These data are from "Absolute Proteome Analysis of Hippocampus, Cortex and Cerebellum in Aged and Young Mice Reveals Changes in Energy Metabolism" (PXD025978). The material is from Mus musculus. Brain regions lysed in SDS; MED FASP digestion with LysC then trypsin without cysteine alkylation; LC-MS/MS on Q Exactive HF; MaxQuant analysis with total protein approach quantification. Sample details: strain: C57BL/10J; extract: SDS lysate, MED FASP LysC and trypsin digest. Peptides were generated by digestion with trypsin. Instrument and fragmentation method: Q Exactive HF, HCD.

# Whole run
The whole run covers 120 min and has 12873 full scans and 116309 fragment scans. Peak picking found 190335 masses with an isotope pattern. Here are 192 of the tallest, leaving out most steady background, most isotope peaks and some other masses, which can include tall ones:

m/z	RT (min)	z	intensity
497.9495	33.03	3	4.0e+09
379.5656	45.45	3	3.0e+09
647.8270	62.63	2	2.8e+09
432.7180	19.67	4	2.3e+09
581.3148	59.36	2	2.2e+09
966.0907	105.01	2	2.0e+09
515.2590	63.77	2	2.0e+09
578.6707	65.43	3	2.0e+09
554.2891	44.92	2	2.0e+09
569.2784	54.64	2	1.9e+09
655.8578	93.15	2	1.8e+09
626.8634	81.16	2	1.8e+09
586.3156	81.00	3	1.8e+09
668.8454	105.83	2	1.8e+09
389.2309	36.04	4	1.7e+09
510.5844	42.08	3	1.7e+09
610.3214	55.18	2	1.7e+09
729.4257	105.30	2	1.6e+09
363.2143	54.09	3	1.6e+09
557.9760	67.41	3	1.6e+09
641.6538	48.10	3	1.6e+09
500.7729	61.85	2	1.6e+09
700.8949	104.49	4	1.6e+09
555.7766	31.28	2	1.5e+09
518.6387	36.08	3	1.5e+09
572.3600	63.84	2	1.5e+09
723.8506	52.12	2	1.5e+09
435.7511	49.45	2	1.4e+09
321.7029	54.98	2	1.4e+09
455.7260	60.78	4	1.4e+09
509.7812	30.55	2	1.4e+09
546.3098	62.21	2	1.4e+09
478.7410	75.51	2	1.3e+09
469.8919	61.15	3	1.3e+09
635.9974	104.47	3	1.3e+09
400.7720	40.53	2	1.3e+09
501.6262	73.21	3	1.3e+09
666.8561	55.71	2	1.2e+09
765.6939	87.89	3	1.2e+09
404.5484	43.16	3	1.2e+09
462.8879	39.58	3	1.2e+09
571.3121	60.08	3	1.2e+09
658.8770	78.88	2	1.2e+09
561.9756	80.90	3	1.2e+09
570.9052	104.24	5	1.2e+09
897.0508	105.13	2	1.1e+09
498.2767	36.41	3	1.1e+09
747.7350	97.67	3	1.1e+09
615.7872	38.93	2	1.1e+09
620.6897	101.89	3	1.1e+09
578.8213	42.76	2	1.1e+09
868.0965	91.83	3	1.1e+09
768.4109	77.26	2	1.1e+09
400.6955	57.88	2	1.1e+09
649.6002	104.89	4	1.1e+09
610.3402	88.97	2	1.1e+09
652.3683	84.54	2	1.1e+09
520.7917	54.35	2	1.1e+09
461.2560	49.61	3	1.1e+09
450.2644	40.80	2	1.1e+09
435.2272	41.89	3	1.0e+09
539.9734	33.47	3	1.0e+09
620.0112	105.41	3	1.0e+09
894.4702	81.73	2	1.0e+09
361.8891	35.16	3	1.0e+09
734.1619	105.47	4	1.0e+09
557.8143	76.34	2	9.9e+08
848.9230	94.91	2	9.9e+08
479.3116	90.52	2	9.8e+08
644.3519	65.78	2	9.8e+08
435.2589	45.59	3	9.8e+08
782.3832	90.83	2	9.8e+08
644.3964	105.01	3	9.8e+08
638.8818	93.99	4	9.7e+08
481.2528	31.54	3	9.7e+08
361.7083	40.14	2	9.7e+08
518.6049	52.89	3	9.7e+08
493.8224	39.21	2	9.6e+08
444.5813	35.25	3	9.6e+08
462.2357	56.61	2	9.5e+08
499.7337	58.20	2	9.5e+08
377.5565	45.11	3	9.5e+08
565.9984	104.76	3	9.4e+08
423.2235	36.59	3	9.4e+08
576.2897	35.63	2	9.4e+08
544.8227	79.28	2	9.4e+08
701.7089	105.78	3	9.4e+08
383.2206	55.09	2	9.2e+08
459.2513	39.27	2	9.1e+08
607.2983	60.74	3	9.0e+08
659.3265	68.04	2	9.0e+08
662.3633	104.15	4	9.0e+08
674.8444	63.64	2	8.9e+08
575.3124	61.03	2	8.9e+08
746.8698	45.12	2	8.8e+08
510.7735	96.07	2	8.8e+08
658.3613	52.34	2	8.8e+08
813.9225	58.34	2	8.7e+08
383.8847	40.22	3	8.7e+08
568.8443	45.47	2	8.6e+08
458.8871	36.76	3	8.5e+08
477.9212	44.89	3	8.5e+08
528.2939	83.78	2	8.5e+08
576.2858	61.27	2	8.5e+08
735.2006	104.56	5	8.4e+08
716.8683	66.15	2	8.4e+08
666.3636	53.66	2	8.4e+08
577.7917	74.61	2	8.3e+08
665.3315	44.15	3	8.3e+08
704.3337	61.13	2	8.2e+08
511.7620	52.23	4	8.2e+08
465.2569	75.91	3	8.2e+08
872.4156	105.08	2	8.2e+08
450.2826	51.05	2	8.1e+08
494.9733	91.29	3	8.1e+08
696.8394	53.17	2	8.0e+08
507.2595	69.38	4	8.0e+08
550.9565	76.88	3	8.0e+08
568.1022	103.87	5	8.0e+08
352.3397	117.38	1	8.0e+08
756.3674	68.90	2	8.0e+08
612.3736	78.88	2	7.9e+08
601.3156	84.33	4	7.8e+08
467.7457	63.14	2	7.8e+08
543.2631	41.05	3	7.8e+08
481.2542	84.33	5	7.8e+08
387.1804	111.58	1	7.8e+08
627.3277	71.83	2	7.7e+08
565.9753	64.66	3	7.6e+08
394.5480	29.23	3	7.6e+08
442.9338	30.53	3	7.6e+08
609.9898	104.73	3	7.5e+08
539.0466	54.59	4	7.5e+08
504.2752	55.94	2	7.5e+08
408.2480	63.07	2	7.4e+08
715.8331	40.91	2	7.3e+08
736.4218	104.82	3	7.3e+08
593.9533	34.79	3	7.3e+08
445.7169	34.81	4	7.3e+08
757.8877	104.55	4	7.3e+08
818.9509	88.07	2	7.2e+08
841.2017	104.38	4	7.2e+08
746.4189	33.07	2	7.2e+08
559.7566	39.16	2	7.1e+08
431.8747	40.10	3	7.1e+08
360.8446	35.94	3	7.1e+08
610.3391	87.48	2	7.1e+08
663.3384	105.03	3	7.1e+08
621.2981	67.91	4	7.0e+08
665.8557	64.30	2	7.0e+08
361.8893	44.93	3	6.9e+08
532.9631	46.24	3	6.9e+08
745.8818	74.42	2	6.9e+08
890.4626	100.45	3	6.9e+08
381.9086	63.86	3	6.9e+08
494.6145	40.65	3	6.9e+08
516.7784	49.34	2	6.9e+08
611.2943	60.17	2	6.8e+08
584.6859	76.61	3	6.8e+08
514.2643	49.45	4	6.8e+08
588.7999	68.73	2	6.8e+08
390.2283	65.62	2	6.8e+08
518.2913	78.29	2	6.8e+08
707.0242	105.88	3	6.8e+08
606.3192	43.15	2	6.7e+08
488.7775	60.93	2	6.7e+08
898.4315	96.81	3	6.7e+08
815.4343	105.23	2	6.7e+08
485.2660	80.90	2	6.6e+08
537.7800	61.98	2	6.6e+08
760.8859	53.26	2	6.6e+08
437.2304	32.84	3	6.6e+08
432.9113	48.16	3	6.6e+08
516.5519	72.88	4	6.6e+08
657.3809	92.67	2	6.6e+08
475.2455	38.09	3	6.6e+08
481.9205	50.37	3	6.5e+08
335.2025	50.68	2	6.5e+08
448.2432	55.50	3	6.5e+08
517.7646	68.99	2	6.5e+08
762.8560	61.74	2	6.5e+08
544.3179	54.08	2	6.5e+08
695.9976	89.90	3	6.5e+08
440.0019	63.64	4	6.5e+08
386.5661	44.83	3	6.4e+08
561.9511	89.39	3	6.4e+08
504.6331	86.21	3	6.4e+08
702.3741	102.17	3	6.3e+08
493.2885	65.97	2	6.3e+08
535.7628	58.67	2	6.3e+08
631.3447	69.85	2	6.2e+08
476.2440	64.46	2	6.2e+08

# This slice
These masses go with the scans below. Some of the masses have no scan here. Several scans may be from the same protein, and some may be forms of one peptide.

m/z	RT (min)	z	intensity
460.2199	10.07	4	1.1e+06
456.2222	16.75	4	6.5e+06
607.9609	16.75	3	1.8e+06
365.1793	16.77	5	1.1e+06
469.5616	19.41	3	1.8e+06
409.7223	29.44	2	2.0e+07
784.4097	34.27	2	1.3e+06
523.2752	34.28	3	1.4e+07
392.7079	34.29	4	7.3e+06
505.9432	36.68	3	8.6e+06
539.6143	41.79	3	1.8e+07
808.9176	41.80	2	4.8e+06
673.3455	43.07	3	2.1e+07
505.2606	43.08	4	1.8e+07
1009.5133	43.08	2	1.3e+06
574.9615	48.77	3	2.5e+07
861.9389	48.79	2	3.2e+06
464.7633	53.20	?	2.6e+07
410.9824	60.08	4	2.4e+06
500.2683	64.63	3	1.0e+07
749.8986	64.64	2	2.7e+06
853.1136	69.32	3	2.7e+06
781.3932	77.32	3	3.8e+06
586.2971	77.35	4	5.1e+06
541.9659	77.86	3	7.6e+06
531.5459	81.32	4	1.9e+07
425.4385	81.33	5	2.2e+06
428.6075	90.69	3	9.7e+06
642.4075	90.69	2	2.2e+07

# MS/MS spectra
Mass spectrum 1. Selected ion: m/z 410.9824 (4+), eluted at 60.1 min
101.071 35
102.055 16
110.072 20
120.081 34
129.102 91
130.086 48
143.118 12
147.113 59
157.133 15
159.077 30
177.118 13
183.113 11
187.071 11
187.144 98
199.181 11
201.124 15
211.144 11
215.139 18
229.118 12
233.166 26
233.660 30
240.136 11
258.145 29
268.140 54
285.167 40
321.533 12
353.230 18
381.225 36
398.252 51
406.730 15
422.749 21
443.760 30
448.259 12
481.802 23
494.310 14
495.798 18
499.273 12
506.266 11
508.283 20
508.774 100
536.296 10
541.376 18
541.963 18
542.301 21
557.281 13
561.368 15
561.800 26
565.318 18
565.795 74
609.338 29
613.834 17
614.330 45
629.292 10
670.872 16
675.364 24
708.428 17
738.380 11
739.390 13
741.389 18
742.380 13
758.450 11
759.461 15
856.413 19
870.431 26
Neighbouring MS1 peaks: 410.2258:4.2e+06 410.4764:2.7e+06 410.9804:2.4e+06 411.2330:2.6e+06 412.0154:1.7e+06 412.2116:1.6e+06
Annotated peaks: a1 at 101.071 | E immonium at 102.055 | y1-H2O at 129.102 | y1-NH3 at 130.086 | y1 at 147.113 | y2-NH3 at 258.145 | b2-NH3 at 268.140 | b2 at 285.167 | b3-NH3 at 381.225 | b3 at 398.252 | prec-NH3 4+ at 406.730 | y7 2+ at 443.760 | b4-NH3 at 494.310 | y8-H2O 2+ at 499.273 | y8 2+ at 508.283 | y9-NH3 2+ at 557.281 | b9-NH3 2+ at 561.800 | y9 2+ at 565.795 | b5-NH3 at 609.338 | b11-NH3 2+ at 675.364 | b6-NH3 at 738.380 | b12-NH3 2+ at 739.390
Possible peptides:
1. QRIIDEIRDLNQK	high

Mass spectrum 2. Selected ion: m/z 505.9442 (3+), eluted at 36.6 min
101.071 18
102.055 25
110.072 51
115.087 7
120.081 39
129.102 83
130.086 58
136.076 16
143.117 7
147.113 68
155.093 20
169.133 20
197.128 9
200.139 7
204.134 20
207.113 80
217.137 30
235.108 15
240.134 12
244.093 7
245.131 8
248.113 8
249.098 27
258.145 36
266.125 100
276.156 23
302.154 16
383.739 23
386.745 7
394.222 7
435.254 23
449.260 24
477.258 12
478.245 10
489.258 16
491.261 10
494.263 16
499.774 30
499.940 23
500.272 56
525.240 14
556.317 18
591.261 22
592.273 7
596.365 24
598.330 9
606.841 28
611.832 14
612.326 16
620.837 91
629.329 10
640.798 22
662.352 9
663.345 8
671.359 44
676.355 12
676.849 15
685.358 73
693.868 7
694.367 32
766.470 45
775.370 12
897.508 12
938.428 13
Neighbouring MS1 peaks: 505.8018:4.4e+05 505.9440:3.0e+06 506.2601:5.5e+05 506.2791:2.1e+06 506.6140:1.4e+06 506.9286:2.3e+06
Annotated peaks: a1 at 101.071 | E immonium at 102.055 | y1-H2O at 129.102 | y1-NH3 at 130.086 | y1 at 147.113 | y2-H2O at 258.145 | y2 at 276.156 | b7 2+ at 435.254 | b8-NH3 2+ at 491.261 | b8 2+ at 499.774 | prec-H2O 3+ at 499.940 | prec-NH3 3+ at 500.272 | b9 2+ at 556.317 | b10-H2O 2+ at 611.832 | b10-NH3 2+ at 612.326 | b10 2+ at 620.837 | y10-NH3 2+ at 629.329 | b11-H2O 2+ at 676.355 | b11-NH3 2+ at 676.849 | b11 2+ at 685.358
Possible peptides:
1. QLSRLRDEIEEK	fairly high

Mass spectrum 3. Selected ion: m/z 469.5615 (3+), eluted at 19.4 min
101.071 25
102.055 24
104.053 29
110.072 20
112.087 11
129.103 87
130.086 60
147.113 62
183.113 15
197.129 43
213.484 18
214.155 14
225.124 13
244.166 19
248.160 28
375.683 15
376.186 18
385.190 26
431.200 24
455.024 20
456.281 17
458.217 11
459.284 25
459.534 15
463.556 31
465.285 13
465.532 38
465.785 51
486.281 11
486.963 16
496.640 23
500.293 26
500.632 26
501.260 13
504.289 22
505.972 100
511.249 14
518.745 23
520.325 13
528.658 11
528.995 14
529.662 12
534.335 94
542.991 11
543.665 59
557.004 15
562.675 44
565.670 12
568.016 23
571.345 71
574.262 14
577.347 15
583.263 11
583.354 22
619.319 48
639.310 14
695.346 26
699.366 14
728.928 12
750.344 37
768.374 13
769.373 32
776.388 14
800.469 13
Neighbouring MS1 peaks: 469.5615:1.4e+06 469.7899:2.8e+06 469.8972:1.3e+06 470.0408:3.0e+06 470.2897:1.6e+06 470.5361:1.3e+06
Annotated peaks: a1 at 101.071 | E immonium at 102.055 | M immonium at 104.053 | R-NH3 immonium at 112.087 | y1-H2O at 129.103 | y1-NH3 at 130.086 | y1 at 147.113 | a2 at 214.155 | b2-NH3 at 225.124 | y6 2+ at 375.683 | y7-NH3 2+ at 431.200 | b4 at 458.217 | prec-H2O 3+ at 463.556 | y4-H2O at 486.281 | y4 at 504.289 | b5-H2O at 511.249 | y9 2+ at 518.745 | y10-H2O 2+ at 574.262 | y10 2+ at 583.263 | y5 at 619.319 | b6-H2O at 639.310 | y6 at 750.344
Possible peptides:
1. QLESAQMDSNRK	high

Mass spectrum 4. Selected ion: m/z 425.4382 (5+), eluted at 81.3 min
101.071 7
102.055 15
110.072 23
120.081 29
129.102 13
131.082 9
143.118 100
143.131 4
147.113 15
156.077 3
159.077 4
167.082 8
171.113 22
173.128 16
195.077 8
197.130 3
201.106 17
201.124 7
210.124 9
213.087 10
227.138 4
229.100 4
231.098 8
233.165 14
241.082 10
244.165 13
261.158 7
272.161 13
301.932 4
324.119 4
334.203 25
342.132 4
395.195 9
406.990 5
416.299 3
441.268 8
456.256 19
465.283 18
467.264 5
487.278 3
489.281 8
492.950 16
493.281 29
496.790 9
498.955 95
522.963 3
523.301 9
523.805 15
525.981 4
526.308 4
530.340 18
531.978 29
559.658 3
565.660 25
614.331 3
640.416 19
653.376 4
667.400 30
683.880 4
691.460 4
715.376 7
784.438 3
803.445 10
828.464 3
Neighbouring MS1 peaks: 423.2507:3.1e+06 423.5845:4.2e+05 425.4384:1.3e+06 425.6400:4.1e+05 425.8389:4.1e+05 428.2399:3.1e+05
Annotated peaks: Q immonium at 101.071 | E immonium at 102.055 | H immonium at 110.072 | y1-H2O at 129.102 | a2 at 143.118 | y1 at 147.113 | b2 at 171.113 | TV-CO internal at 173.128 | TV internal at 201.124 | ET-H2O internal at 213.087 | ET internal at 231.098 | a3 at 272.161 | y5 2+ at 334.203 | y3 at 416.299 | y7 2+ at 441.268 | y8-NH3 2+ at 496.790 | y12 3+ at 498.955 | y4 at 530.340 | y13 3+ at 531.978 | y14 3+ at 565.660 | y5 at 667.400
Possible peptides:
1. GLEETVSRELQTLHNLRK	high

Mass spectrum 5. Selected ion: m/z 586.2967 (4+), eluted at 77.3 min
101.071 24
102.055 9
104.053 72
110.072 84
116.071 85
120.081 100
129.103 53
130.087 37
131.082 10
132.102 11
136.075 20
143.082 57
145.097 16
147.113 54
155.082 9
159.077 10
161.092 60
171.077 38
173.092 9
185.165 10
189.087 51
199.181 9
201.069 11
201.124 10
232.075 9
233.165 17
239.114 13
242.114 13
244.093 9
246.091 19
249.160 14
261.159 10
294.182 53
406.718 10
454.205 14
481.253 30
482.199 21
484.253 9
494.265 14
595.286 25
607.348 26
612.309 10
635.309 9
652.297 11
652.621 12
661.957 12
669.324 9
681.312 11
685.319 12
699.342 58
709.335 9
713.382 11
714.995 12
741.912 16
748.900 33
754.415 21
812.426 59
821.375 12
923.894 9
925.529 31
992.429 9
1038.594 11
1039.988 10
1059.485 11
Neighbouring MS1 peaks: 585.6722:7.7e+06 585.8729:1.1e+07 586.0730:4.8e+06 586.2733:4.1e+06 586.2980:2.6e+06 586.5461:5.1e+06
Annotated peaks: Q immonium at 101.071 | E immonium at 102.055 | M immonium at 104.053 | H immonium at 110.072 | y1-H2O at 129.103 | y1-NH3 at 130.087 | y1 at 147.113 | y2-NH3 at 201.124 | b2 at 246.091 | y7 2+ at 406.718 | SQHE internal at 482.199 | y4 at 484.253 | y5-NH3 at 595.286 | y5 at 612.309 | y6 at 699.342 | b13 2+ at 709.335 | y7 at 812.426 | y9 at 1038.594
Possible peptides:
1. MNASERELAACQLLISQHEAK	fairly high

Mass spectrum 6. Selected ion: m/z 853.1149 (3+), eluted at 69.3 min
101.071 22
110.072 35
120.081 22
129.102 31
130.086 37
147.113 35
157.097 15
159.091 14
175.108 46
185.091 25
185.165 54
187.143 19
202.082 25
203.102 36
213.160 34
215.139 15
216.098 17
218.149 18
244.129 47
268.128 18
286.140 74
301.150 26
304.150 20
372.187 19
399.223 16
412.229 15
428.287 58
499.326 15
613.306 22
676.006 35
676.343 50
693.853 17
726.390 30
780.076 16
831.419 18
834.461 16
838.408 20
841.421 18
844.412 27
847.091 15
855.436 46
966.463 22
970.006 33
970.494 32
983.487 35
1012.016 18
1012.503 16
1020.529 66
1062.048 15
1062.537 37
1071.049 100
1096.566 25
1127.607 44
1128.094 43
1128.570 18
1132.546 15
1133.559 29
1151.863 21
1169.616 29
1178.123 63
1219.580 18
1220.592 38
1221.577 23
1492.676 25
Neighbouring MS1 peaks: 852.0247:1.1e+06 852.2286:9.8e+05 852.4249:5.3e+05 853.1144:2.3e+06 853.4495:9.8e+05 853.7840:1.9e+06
Annotated peaks: Q immonium at 101.071 | H immonium at 110.072 | y1-H2O at 129.102 | y1-NH3 at 130.086 | y1 at 147.113 | a2 at 175.108 | b2-H2O at 185.091 | TL-CO internal at 187.143 | SN internal at 202.082 | b2 at 203.102 | TL internal at 215.139 | SQ internal at 216.098 | b3-H2O at 286.140 | b3 at 304.150 | b4-H2O at 399.223 | y3 at 412.229 | y5 at 613.306 | y6 at 726.390 | b8-NH3 at 831.419 | y7-NH3 at 838.408 | y7 at 855.436 | y8-NH3 at 966.463 | y16 2+ at 970.006 | y8 at 983.487 | y17-NH3 2+ at 1012.016 | y17 2+ at 1020.529 | y18-H2O 2+ at 1062.048 | y18-NH3 2+ at 1062.537 | y18 2+ at 1071.049 | y9 at 1096.566 | y19 2+ at 1127.607 | b10 at 1133.559 | y20-NH3 2+ at 1169.616 | y20 2+ at 1178.123
Possible peptides:
1. TTTLTTTQRELSQLQELSNHQK	high

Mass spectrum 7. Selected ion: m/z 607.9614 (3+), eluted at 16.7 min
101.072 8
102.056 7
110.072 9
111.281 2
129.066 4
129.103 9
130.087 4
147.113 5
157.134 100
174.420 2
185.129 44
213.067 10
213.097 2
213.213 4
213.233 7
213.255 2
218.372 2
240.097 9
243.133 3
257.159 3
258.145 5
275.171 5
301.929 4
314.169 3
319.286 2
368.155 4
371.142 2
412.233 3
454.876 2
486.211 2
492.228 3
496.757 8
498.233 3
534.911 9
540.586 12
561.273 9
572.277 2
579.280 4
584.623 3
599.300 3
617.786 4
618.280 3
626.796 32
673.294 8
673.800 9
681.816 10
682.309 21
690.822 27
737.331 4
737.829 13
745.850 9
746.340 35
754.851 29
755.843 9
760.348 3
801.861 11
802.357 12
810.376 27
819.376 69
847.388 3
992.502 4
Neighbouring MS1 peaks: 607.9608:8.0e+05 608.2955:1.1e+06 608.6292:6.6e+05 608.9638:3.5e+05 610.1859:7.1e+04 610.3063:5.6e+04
Annotated peaks: Q immonium at 101.072 | E immonium at 102.056 | H immonium at 110.072 | y1-H2O at 129.103 | y1-NH3 at 130.087 | y1 at 147.113 | a2 at 157.134 | b2 at 185.129 | LE internal at 243.133 | y2-H2O at 257.159 | y2-NH3 at 258.145 | y2 at 275.171 | b3 at 314.169 | y3 at 412.233 | y8 2+ at 496.757 | y9 2+ at 561.273 | y10-H2O 2+ at 617.786 | y10-NH3 2+ at 618.280 | y10 2+ at 626.796 | y11-H2O 2+ at 681.816 | y11-NH3 2+ at 682.309 | y11 2+ at 690.822 | y12-H2O 2+ at 745.850 | y12-NH3 2+ at 746.340 | y12 2+ at 754.851 | y13-H2O 2+ at 810.376 | y13 2+ at 819.376 | y8 at 992.502
Possible peptides:
1. ALEQQMESHREAHQK	high

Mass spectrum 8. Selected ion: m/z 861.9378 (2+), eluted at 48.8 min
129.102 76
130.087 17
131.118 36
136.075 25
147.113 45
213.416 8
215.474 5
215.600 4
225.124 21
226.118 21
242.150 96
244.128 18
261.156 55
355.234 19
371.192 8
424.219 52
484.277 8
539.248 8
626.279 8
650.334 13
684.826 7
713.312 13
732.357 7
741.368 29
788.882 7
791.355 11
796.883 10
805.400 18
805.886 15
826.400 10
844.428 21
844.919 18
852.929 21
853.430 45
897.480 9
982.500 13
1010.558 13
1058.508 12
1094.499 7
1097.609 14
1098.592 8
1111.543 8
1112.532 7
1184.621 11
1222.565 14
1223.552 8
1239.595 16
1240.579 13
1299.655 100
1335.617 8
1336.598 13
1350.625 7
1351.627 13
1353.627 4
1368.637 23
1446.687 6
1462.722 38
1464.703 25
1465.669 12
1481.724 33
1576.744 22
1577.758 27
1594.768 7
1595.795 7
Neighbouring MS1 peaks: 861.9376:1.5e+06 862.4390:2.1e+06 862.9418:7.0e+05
Annotated peaks: y1-H2O at 129.102 | y1-NH3 at 130.087 | Y immonium at 136.075 | y1 at 147.113 | b2-NH3 at 225.124 | b2 at 242.150 | y2-NH3 at 244.128 | y2 at 261.156 | b3 at 355.234 | QLE internal at 371.192 | y3 at 424.219 | b4 at 484.277 | y4 at 539.248 | y5 at 626.279 | b11 2+ at 650.334 | y11 2+ at 684.826 | y6 at 713.312 | y12-H2O 2+ at 732.357 | b6 at 741.368 | b13 2+ at 788.882 | y13-NH3 2+ at 796.883 | y13 2+ at 805.400 | y7 at 826.400 | prec-H2O 2+ at 852.929 | prec-NH3 2+ at 853.430 | b7 at 897.480 | y8 at 982.500 | b8 at 1010.558 | y9-NH3 at 1094.499 | b9 at 1097.609 | y9 at 1111.543 | b10 at 1184.621 | y10-NH3 at 1222.565 | y10 at 1239.595 | b11 at 1299.655 | y11-H2O at 1350.625 | y11-NH3 at 1351.627 | y11 at 1368.637 | b12 at 1462.722 | y12-NH3 at 1464.703 | y12 at 1481.724 | b13 at 1576.744 | b13 isotope at 1577.758
Possible peptides:
1. LQLEQERLSSDYNK	high

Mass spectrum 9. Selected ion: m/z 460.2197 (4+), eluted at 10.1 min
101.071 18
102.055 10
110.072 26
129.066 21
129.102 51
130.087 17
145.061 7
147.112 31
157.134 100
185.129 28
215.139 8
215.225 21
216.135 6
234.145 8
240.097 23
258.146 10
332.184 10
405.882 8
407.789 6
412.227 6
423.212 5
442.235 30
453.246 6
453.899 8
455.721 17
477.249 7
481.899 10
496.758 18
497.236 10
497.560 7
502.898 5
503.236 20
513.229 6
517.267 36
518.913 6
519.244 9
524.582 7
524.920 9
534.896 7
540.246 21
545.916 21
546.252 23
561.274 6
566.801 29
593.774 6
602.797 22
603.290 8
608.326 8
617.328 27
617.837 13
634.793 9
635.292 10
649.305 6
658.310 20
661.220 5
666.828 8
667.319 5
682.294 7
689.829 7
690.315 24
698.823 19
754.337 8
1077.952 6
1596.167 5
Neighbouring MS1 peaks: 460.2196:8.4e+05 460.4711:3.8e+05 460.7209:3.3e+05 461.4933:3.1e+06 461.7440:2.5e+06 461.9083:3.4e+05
Relative to scan 7, the neutral mass is about 15.99 Da heavier. Recurring here: scan 7's b2, y1, y3, y8 2+ and y9 2+. Shifted by that mass, divided by the ion's charge: scan 7's y10 2+ to 634.793, y11 2+ to 698.823.
Annotated peaks: Q immonium at 101.071 | E immonium at 102.055 | H immonium at 110.072 | y1-H2O at 129.102 | y1-NH3 at 130.087 | y1 at 147.112 | a2 at 157.134 | b2 at 185.129 | y2-NH3 at 258.146 | y3 at 412.227 | HRE internal at 423.212 | b4 at 442.235 | y7 2+ at 453.246 | prec-H2O 4+ at 455.721 | y8 2+ at 496.758 | y9 2+ at 561.274 | y10-CH4SO 2+ at 602.797 | y10 2+ at 634.793 | y10 2+ isotope at 635.292 | y11-CH4SO 2+ at 666.828 | y11-H2O 2+ at 689.829 | y11-NH3 2+ at 690.315 | y11 2+ at 698.823 | y12-NH3 2+ at 754.337
Possible peptides:
1. ALEQQM[Oxidation]ESHREAHQK	high

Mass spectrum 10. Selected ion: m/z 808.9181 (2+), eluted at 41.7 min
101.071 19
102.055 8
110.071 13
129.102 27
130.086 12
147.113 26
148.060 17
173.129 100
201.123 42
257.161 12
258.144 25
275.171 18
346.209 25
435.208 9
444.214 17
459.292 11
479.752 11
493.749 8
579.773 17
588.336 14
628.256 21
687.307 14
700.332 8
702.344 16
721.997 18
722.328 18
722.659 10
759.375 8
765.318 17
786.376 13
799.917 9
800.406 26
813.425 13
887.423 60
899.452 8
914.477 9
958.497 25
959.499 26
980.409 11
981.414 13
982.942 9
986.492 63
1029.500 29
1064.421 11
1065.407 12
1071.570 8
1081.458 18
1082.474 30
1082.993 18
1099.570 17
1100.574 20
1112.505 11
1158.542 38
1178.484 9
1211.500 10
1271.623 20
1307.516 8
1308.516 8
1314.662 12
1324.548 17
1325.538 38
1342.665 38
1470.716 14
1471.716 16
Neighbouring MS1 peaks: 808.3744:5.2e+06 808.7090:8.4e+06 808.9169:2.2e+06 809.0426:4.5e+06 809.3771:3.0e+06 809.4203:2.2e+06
Annotated peaks: Q immonium at 101.071 | E immonium at 102.055 | y1-H2O at 129.102 | y1-NH3 at 130.086 | y1 at 147.113 | y2-H2O at 257.161 | y2-NH3 at 258.144 | y2 at 275.171 | y3 at 346.209 | y4 at 459.292 | b10 2+ at 579.773 | y5 at 588.336 | b6 at 700.332 | prec-H2O 2+ at 799.917 | prec-NH3 2+ at 800.406 | b7 at 813.425 | b8 at 914.477 | b9 at 1029.500 | b10 at 1158.542 | b11 at 1271.623 | a12 at 1314.662 | b12 at 1342.665 | b13 at 1470.716 | b13 isotope at 1471.716
Possible peptides:
1. TRANEQLTDELAQK	high
Another precursor seems to contribute: TVETRDGQVINETSQHHDDLE, 3+, precursor 808.37. Ions: y1 at 148.060 | b2 at 201.123 | y5 at 628.256 | b6 at 702.344 | y6 at 765.318 | b8 at 887.423 | y8 at 980.409 | b9 at 986.492 | y9 at 1081.458 | b10 at 1099.570 | y11 at 1324.548

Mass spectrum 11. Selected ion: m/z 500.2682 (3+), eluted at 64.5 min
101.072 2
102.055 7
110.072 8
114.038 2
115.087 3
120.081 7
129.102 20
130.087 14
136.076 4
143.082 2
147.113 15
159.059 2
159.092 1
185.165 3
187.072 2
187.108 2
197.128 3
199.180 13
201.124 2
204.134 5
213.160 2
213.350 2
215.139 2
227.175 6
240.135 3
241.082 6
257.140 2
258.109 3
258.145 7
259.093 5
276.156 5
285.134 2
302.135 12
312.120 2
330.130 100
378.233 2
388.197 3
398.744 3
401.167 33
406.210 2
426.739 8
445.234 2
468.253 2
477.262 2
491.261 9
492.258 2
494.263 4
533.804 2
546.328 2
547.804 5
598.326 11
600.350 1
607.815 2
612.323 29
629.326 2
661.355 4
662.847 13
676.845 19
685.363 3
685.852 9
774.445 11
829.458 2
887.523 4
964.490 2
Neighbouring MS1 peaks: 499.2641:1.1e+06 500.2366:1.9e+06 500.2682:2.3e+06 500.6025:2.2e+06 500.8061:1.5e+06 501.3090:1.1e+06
Against scan 2, this peptide measures about 17.03 Da lighter. Recurring here: scan 2's y1 and y2. Moved by the same mass, divided by the ion's charge: scan 2's b7 2+ to 426.739, b8 2+ to 491.261, b9 2+ to 547.804, b10 2+ to 612.323, b11 2+ to 676.845.
Annotated peaks: Q immonium at 101.072 | E immonium at 102.055 | y1-H2O at 129.102 | y1-NH3 at 130.087 | y1 at 147.113 | a2 at 197.128 | y2-H2O at 258.145 | y2 at 276.156 | b7 2+ at 426.739 | b4 at 468.253 | b8 2+ at 491.261 | prec-H2O 3+ at 494.263 | b9 2+ at 547.804 | b10 2+ at 612.323 | b11 2+ at 676.845 | b8-NH3 at 964.490
Possible peptides:
1. [Gln->pyro-Glu]-QLSRLRDEIEEK	high

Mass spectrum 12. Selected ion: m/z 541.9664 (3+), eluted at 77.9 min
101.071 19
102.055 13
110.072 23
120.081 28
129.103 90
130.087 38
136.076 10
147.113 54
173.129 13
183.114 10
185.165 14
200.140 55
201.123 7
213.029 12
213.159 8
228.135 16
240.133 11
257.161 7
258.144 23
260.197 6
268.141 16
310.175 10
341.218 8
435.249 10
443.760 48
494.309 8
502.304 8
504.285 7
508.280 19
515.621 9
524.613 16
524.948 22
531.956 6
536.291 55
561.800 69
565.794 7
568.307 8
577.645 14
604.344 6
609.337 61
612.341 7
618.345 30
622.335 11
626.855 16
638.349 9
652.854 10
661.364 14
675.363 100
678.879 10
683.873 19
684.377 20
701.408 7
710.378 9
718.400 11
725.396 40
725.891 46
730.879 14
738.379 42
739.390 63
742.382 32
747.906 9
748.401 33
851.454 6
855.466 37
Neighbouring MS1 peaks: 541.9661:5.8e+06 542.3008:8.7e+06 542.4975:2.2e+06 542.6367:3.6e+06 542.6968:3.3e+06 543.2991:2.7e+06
Against scan 1, the neutral mass is about 17.02 Da lighter. The peaks in common include that scan's y1, y7 2+, y8 2+ and y9 2+. Shifted by that mass: scan 1's b2 to 268.141.
Annotated peaks: Q immonium at 101.071 | E immonium at 102.055 | y1-H2O at 129.103 | y1-NH3 at 130.087 | y1 at 147.113 | LN-CO internal at 200.140 | LN internal at 228.135 | y2-H2O at 257.161 | y2-NH3 at 258.144 | b2 at 268.141 | y7-NH3 2+ at 435.249 | y7 2+ at 443.760 | b4 at 494.309 | y4 at 502.304 | b8 2+ at 504.285 | y8 2+ at 508.280 | prec-NH3 3+ at 536.291 | b9 2+ at 561.800 | y9 2+ at 565.794 | b5 at 609.337 | b10 2+ at 618.345 | y10 2+ at 622.335 | b11 2+ at 675.363 | y11 2+ at 678.879 | b12-NH3 2+ at 730.879 | b6 at 738.379 | b12 2+ at 739.390 | b7 at 851.454
Possible peptides:
1. [Gln->pyro-Glu]-QRIIDEIRDLNQK	high

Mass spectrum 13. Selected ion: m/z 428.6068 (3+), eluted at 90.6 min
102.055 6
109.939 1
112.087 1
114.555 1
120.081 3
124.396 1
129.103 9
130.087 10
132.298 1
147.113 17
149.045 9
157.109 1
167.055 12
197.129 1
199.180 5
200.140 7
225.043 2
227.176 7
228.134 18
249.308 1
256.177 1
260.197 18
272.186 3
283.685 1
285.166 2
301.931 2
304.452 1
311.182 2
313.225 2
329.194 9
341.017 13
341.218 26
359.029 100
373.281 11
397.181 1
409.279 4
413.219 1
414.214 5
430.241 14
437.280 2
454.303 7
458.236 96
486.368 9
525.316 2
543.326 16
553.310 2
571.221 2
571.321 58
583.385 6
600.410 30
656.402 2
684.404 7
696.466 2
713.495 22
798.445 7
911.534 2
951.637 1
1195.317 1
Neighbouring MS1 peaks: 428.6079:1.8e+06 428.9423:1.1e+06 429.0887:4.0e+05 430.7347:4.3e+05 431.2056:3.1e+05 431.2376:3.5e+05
Annotated peaks: E immonium at 102.055 | R-NH3 immonium at 112.087 | y1-H2O at 129.103 | y1-NH3 at 130.087 | y1 at 147.113 | IL-CO internal at 199.180 | LN-CO internal at 200.140 | IL internal at 227.176 | LN internal at 228.134 | y2 at 260.197 | b3-H2O at 311.182 | b3 at 329.194 | ILN internal at 341.218 | y3 at 373.281 | a4 at 430.241 | ILNL internal at 454.303 | b4 at 458.236 | y4 at 486.368 | a5 at 543.326 | b5-H2O at 553.310 | b5 at 571.321 | y5-NH3 at 583.385 | y5 at 600.410 | b6 at 684.404 | y6-NH3 at 696.466 | y6 at 713.495 | b7 at 798.445 | b8 at 911.534
Possible peptides:
1. RATEILNLLLK	high

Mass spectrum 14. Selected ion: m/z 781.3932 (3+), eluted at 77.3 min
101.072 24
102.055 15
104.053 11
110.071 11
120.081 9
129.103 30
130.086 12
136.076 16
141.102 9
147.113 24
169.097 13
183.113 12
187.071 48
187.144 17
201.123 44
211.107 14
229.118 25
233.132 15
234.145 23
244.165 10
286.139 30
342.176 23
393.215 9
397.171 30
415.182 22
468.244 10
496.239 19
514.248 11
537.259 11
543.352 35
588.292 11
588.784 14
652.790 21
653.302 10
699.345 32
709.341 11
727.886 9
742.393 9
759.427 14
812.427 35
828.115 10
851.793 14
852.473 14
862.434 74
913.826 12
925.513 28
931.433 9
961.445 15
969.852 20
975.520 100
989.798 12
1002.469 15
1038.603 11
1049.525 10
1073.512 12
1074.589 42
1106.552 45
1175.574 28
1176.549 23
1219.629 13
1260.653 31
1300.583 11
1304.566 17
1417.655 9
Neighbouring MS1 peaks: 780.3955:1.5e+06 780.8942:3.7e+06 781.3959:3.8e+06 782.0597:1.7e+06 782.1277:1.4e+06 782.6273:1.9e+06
Same neutral mass as scan 5, in a different charge state and at about the same time. Recurring here: that scan's b13 2+, y1, y6, y7 and y9.
Annotated peaks: Q immonium at 101.072 | E immonium at 102.055 | M immonium at 104.053 | H immonium at 110.071 | y1-H2O at 129.103 | y1-NH3 at 130.086 | y1 at 147.113 | y2-NH3 at 201.123 | b10 2+ at 537.259 | b12 2+ at 652.790 | y6 at 699.345 | b13 2+ at 709.341 | y7 at 812.427 | y8 at 925.513 | b8 at 931.433 | b9 at 1002.469 | y9 at 1038.603 | b10 at 1073.512 | b12 at 1304.566 | b13 at 1417.655
Possible peptides:
1. MNASERELAACQLLISQHEAK	fairly high

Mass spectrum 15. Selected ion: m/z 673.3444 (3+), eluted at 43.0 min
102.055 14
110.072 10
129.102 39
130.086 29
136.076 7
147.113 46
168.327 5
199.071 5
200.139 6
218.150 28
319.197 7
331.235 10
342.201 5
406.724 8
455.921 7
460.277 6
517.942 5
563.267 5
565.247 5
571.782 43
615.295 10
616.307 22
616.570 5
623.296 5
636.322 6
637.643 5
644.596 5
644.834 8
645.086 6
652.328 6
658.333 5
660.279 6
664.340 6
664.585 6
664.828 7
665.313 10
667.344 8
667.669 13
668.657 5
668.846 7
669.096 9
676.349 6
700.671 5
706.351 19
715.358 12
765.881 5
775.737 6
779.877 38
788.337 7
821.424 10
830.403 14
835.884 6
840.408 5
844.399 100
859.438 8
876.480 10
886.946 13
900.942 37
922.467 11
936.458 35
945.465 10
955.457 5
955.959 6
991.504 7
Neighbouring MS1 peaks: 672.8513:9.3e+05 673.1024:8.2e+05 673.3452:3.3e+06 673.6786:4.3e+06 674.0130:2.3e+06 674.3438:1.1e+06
Annotated peaks: E immonium at 102.055 | y1-H2O at 129.102 | y1-NH3 at 130.086 | y1 at 147.113 | y2-H2O at 200.139 | y2 at 218.150 | y3 at 331.235 | b5 2+ at 342.201 | b6 2+ at 406.724 | y4 at 460.277 | b9-NH3 2+ at 563.267 | b9 2+ at 571.782 | b10 2+ at 615.295 | y6-H2O at 658.333 | prec-H2O 3+ at 667.344 | prec-NH3 3+ at 667.669 | y6 at 676.349 | b12-H2O 2+ at 706.351 | b12 2+ at 715.358 | b13 2+ at 779.877 | b14-NH3 2+ at 835.884 | b14 2+ at 844.399 | y8-NH3 at 859.438 | b15 2+ at 900.942 | y16-H2O 2+ at 922.467 | b16 2+ at 936.458 | y9 at 991.504
Possible peptides:
1. RRQLEESQDSLSEELAK	high

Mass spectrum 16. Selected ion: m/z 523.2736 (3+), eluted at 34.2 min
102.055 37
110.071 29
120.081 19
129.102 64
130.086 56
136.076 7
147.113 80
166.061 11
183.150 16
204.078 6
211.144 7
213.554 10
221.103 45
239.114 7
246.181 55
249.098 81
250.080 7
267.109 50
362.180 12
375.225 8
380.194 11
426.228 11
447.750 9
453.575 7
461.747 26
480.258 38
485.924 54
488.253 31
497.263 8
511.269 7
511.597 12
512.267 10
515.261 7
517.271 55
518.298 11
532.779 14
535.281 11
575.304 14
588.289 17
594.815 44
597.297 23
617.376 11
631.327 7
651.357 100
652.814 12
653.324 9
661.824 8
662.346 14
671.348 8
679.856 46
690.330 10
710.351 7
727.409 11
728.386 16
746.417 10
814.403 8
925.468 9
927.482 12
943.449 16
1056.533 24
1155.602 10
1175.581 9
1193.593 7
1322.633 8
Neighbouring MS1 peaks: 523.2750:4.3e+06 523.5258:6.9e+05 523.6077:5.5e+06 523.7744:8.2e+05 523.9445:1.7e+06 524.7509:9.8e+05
Annotated peaks: a1 at 102.055 | H immonium at 110.071 | y1-H2O at 129.102 | y1-NH3 at 130.086 | y1 at 147.113 | a2 at 239.114 | y2 at 246.181 | b2-H2O at 249.098 | b2 at 267.109 | b3-H2O at 362.180 | y3 at 375.225 | b3 at 380.194 | y12 3+ at 480.258 | b8-H2O 2+ at 488.253 | b8 2+ at 497.263 | prec-H2O 3+ at 517.271 | b9 2+ at 532.779 | y9-H2O 2+ at 535.281 | y5 at 575.304 | b10-H2O 2+ at 588.289 | y10 2+ at 594.815 | b10 2+ at 597.297 | y11 2+ at 651.357 | b11-H2O 2+ at 652.814 | b11 2+ at 661.824 | y6 at 690.330 | b10-H2O at 1175.581 | b10 at 1193.593 | b11 at 1322.633
Possible peptides:
1. EHLTRLQDAEEVK	high

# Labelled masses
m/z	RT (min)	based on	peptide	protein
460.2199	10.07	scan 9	ALEQQM[Oxidation]ESHREAHQK	Kif5c
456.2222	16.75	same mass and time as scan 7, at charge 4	ALEQQMESHREAHQK	Kif5c
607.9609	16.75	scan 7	ALEQQMESHREAHQK	Kif5c
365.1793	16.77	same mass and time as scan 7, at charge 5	ALEQQMESHREAHQK	Kif5c
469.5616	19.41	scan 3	QLESAQMDSNRK	Kif5c
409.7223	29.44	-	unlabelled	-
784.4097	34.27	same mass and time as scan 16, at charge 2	EHLTRLQDAEEVK	Kif5c
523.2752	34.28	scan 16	EHLTRLQDAEEVK	Kif5c
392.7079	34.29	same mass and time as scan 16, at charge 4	EHLTRLQDAEEVK	Kif5c
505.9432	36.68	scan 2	QLSRLRDEIEEK	Kif5c
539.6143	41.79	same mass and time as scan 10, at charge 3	TRANEQLTDELAQK	Kif5c
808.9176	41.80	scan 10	TRANEQLTDELAQK	Kif5c
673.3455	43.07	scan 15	RRQLEESQDSLSEELAK	Kif5c
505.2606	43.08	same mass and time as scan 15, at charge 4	RRQLEESQDSLSEELAK	Kif5c
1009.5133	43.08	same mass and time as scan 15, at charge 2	RRQLEESQDSLSEELAK	Kif5c
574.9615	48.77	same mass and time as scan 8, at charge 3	LQLEQERLSSDYNK	Kif5c
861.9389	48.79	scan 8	LQLEQERLSSDYNK	Kif5c
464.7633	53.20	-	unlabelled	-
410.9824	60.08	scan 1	QRIIDEIRDLNQK	Kif5c
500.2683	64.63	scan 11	[Gln->pyro-Glu]-QLSRLRDEIEEK	Kif5c
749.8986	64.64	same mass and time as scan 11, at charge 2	[Gln->pyro-Glu]-QLSRLRDEIEEK	Kif5c
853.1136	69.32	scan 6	TTTLTTTQRELSQLQELSNHQK	Kif5c
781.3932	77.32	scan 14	MNASERELAACQLLISQHEAK	Kif5c
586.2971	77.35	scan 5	MNASERELAACQLLISQHEAK	Kif5c
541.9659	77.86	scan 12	[Gln->pyro-Glu]-QRIIDEIRDLNQK	Kif5c
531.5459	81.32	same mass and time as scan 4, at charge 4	GLEETVSRELQTLHNLRK	Kif5c
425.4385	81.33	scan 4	GLEETVSRELQTLHNLRK	Kif5c
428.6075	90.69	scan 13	RATEILNLLLK	Kif5c
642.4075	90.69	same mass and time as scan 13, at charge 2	RATEILNLLLK	Kif5c

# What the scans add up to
- Scans 1, 2, 3, 4, 5, 6, 7, 8, 9, 10, 11, 12, 13, 14, 15 and 16: 12 peptides of Kinesin heavy chain isoform 5C (Kif5c, P28738). These scans cover residues 508-543, 545-555, 606-638, 653-669, 687-699, 701-754 and 785-802 of its 956 residues.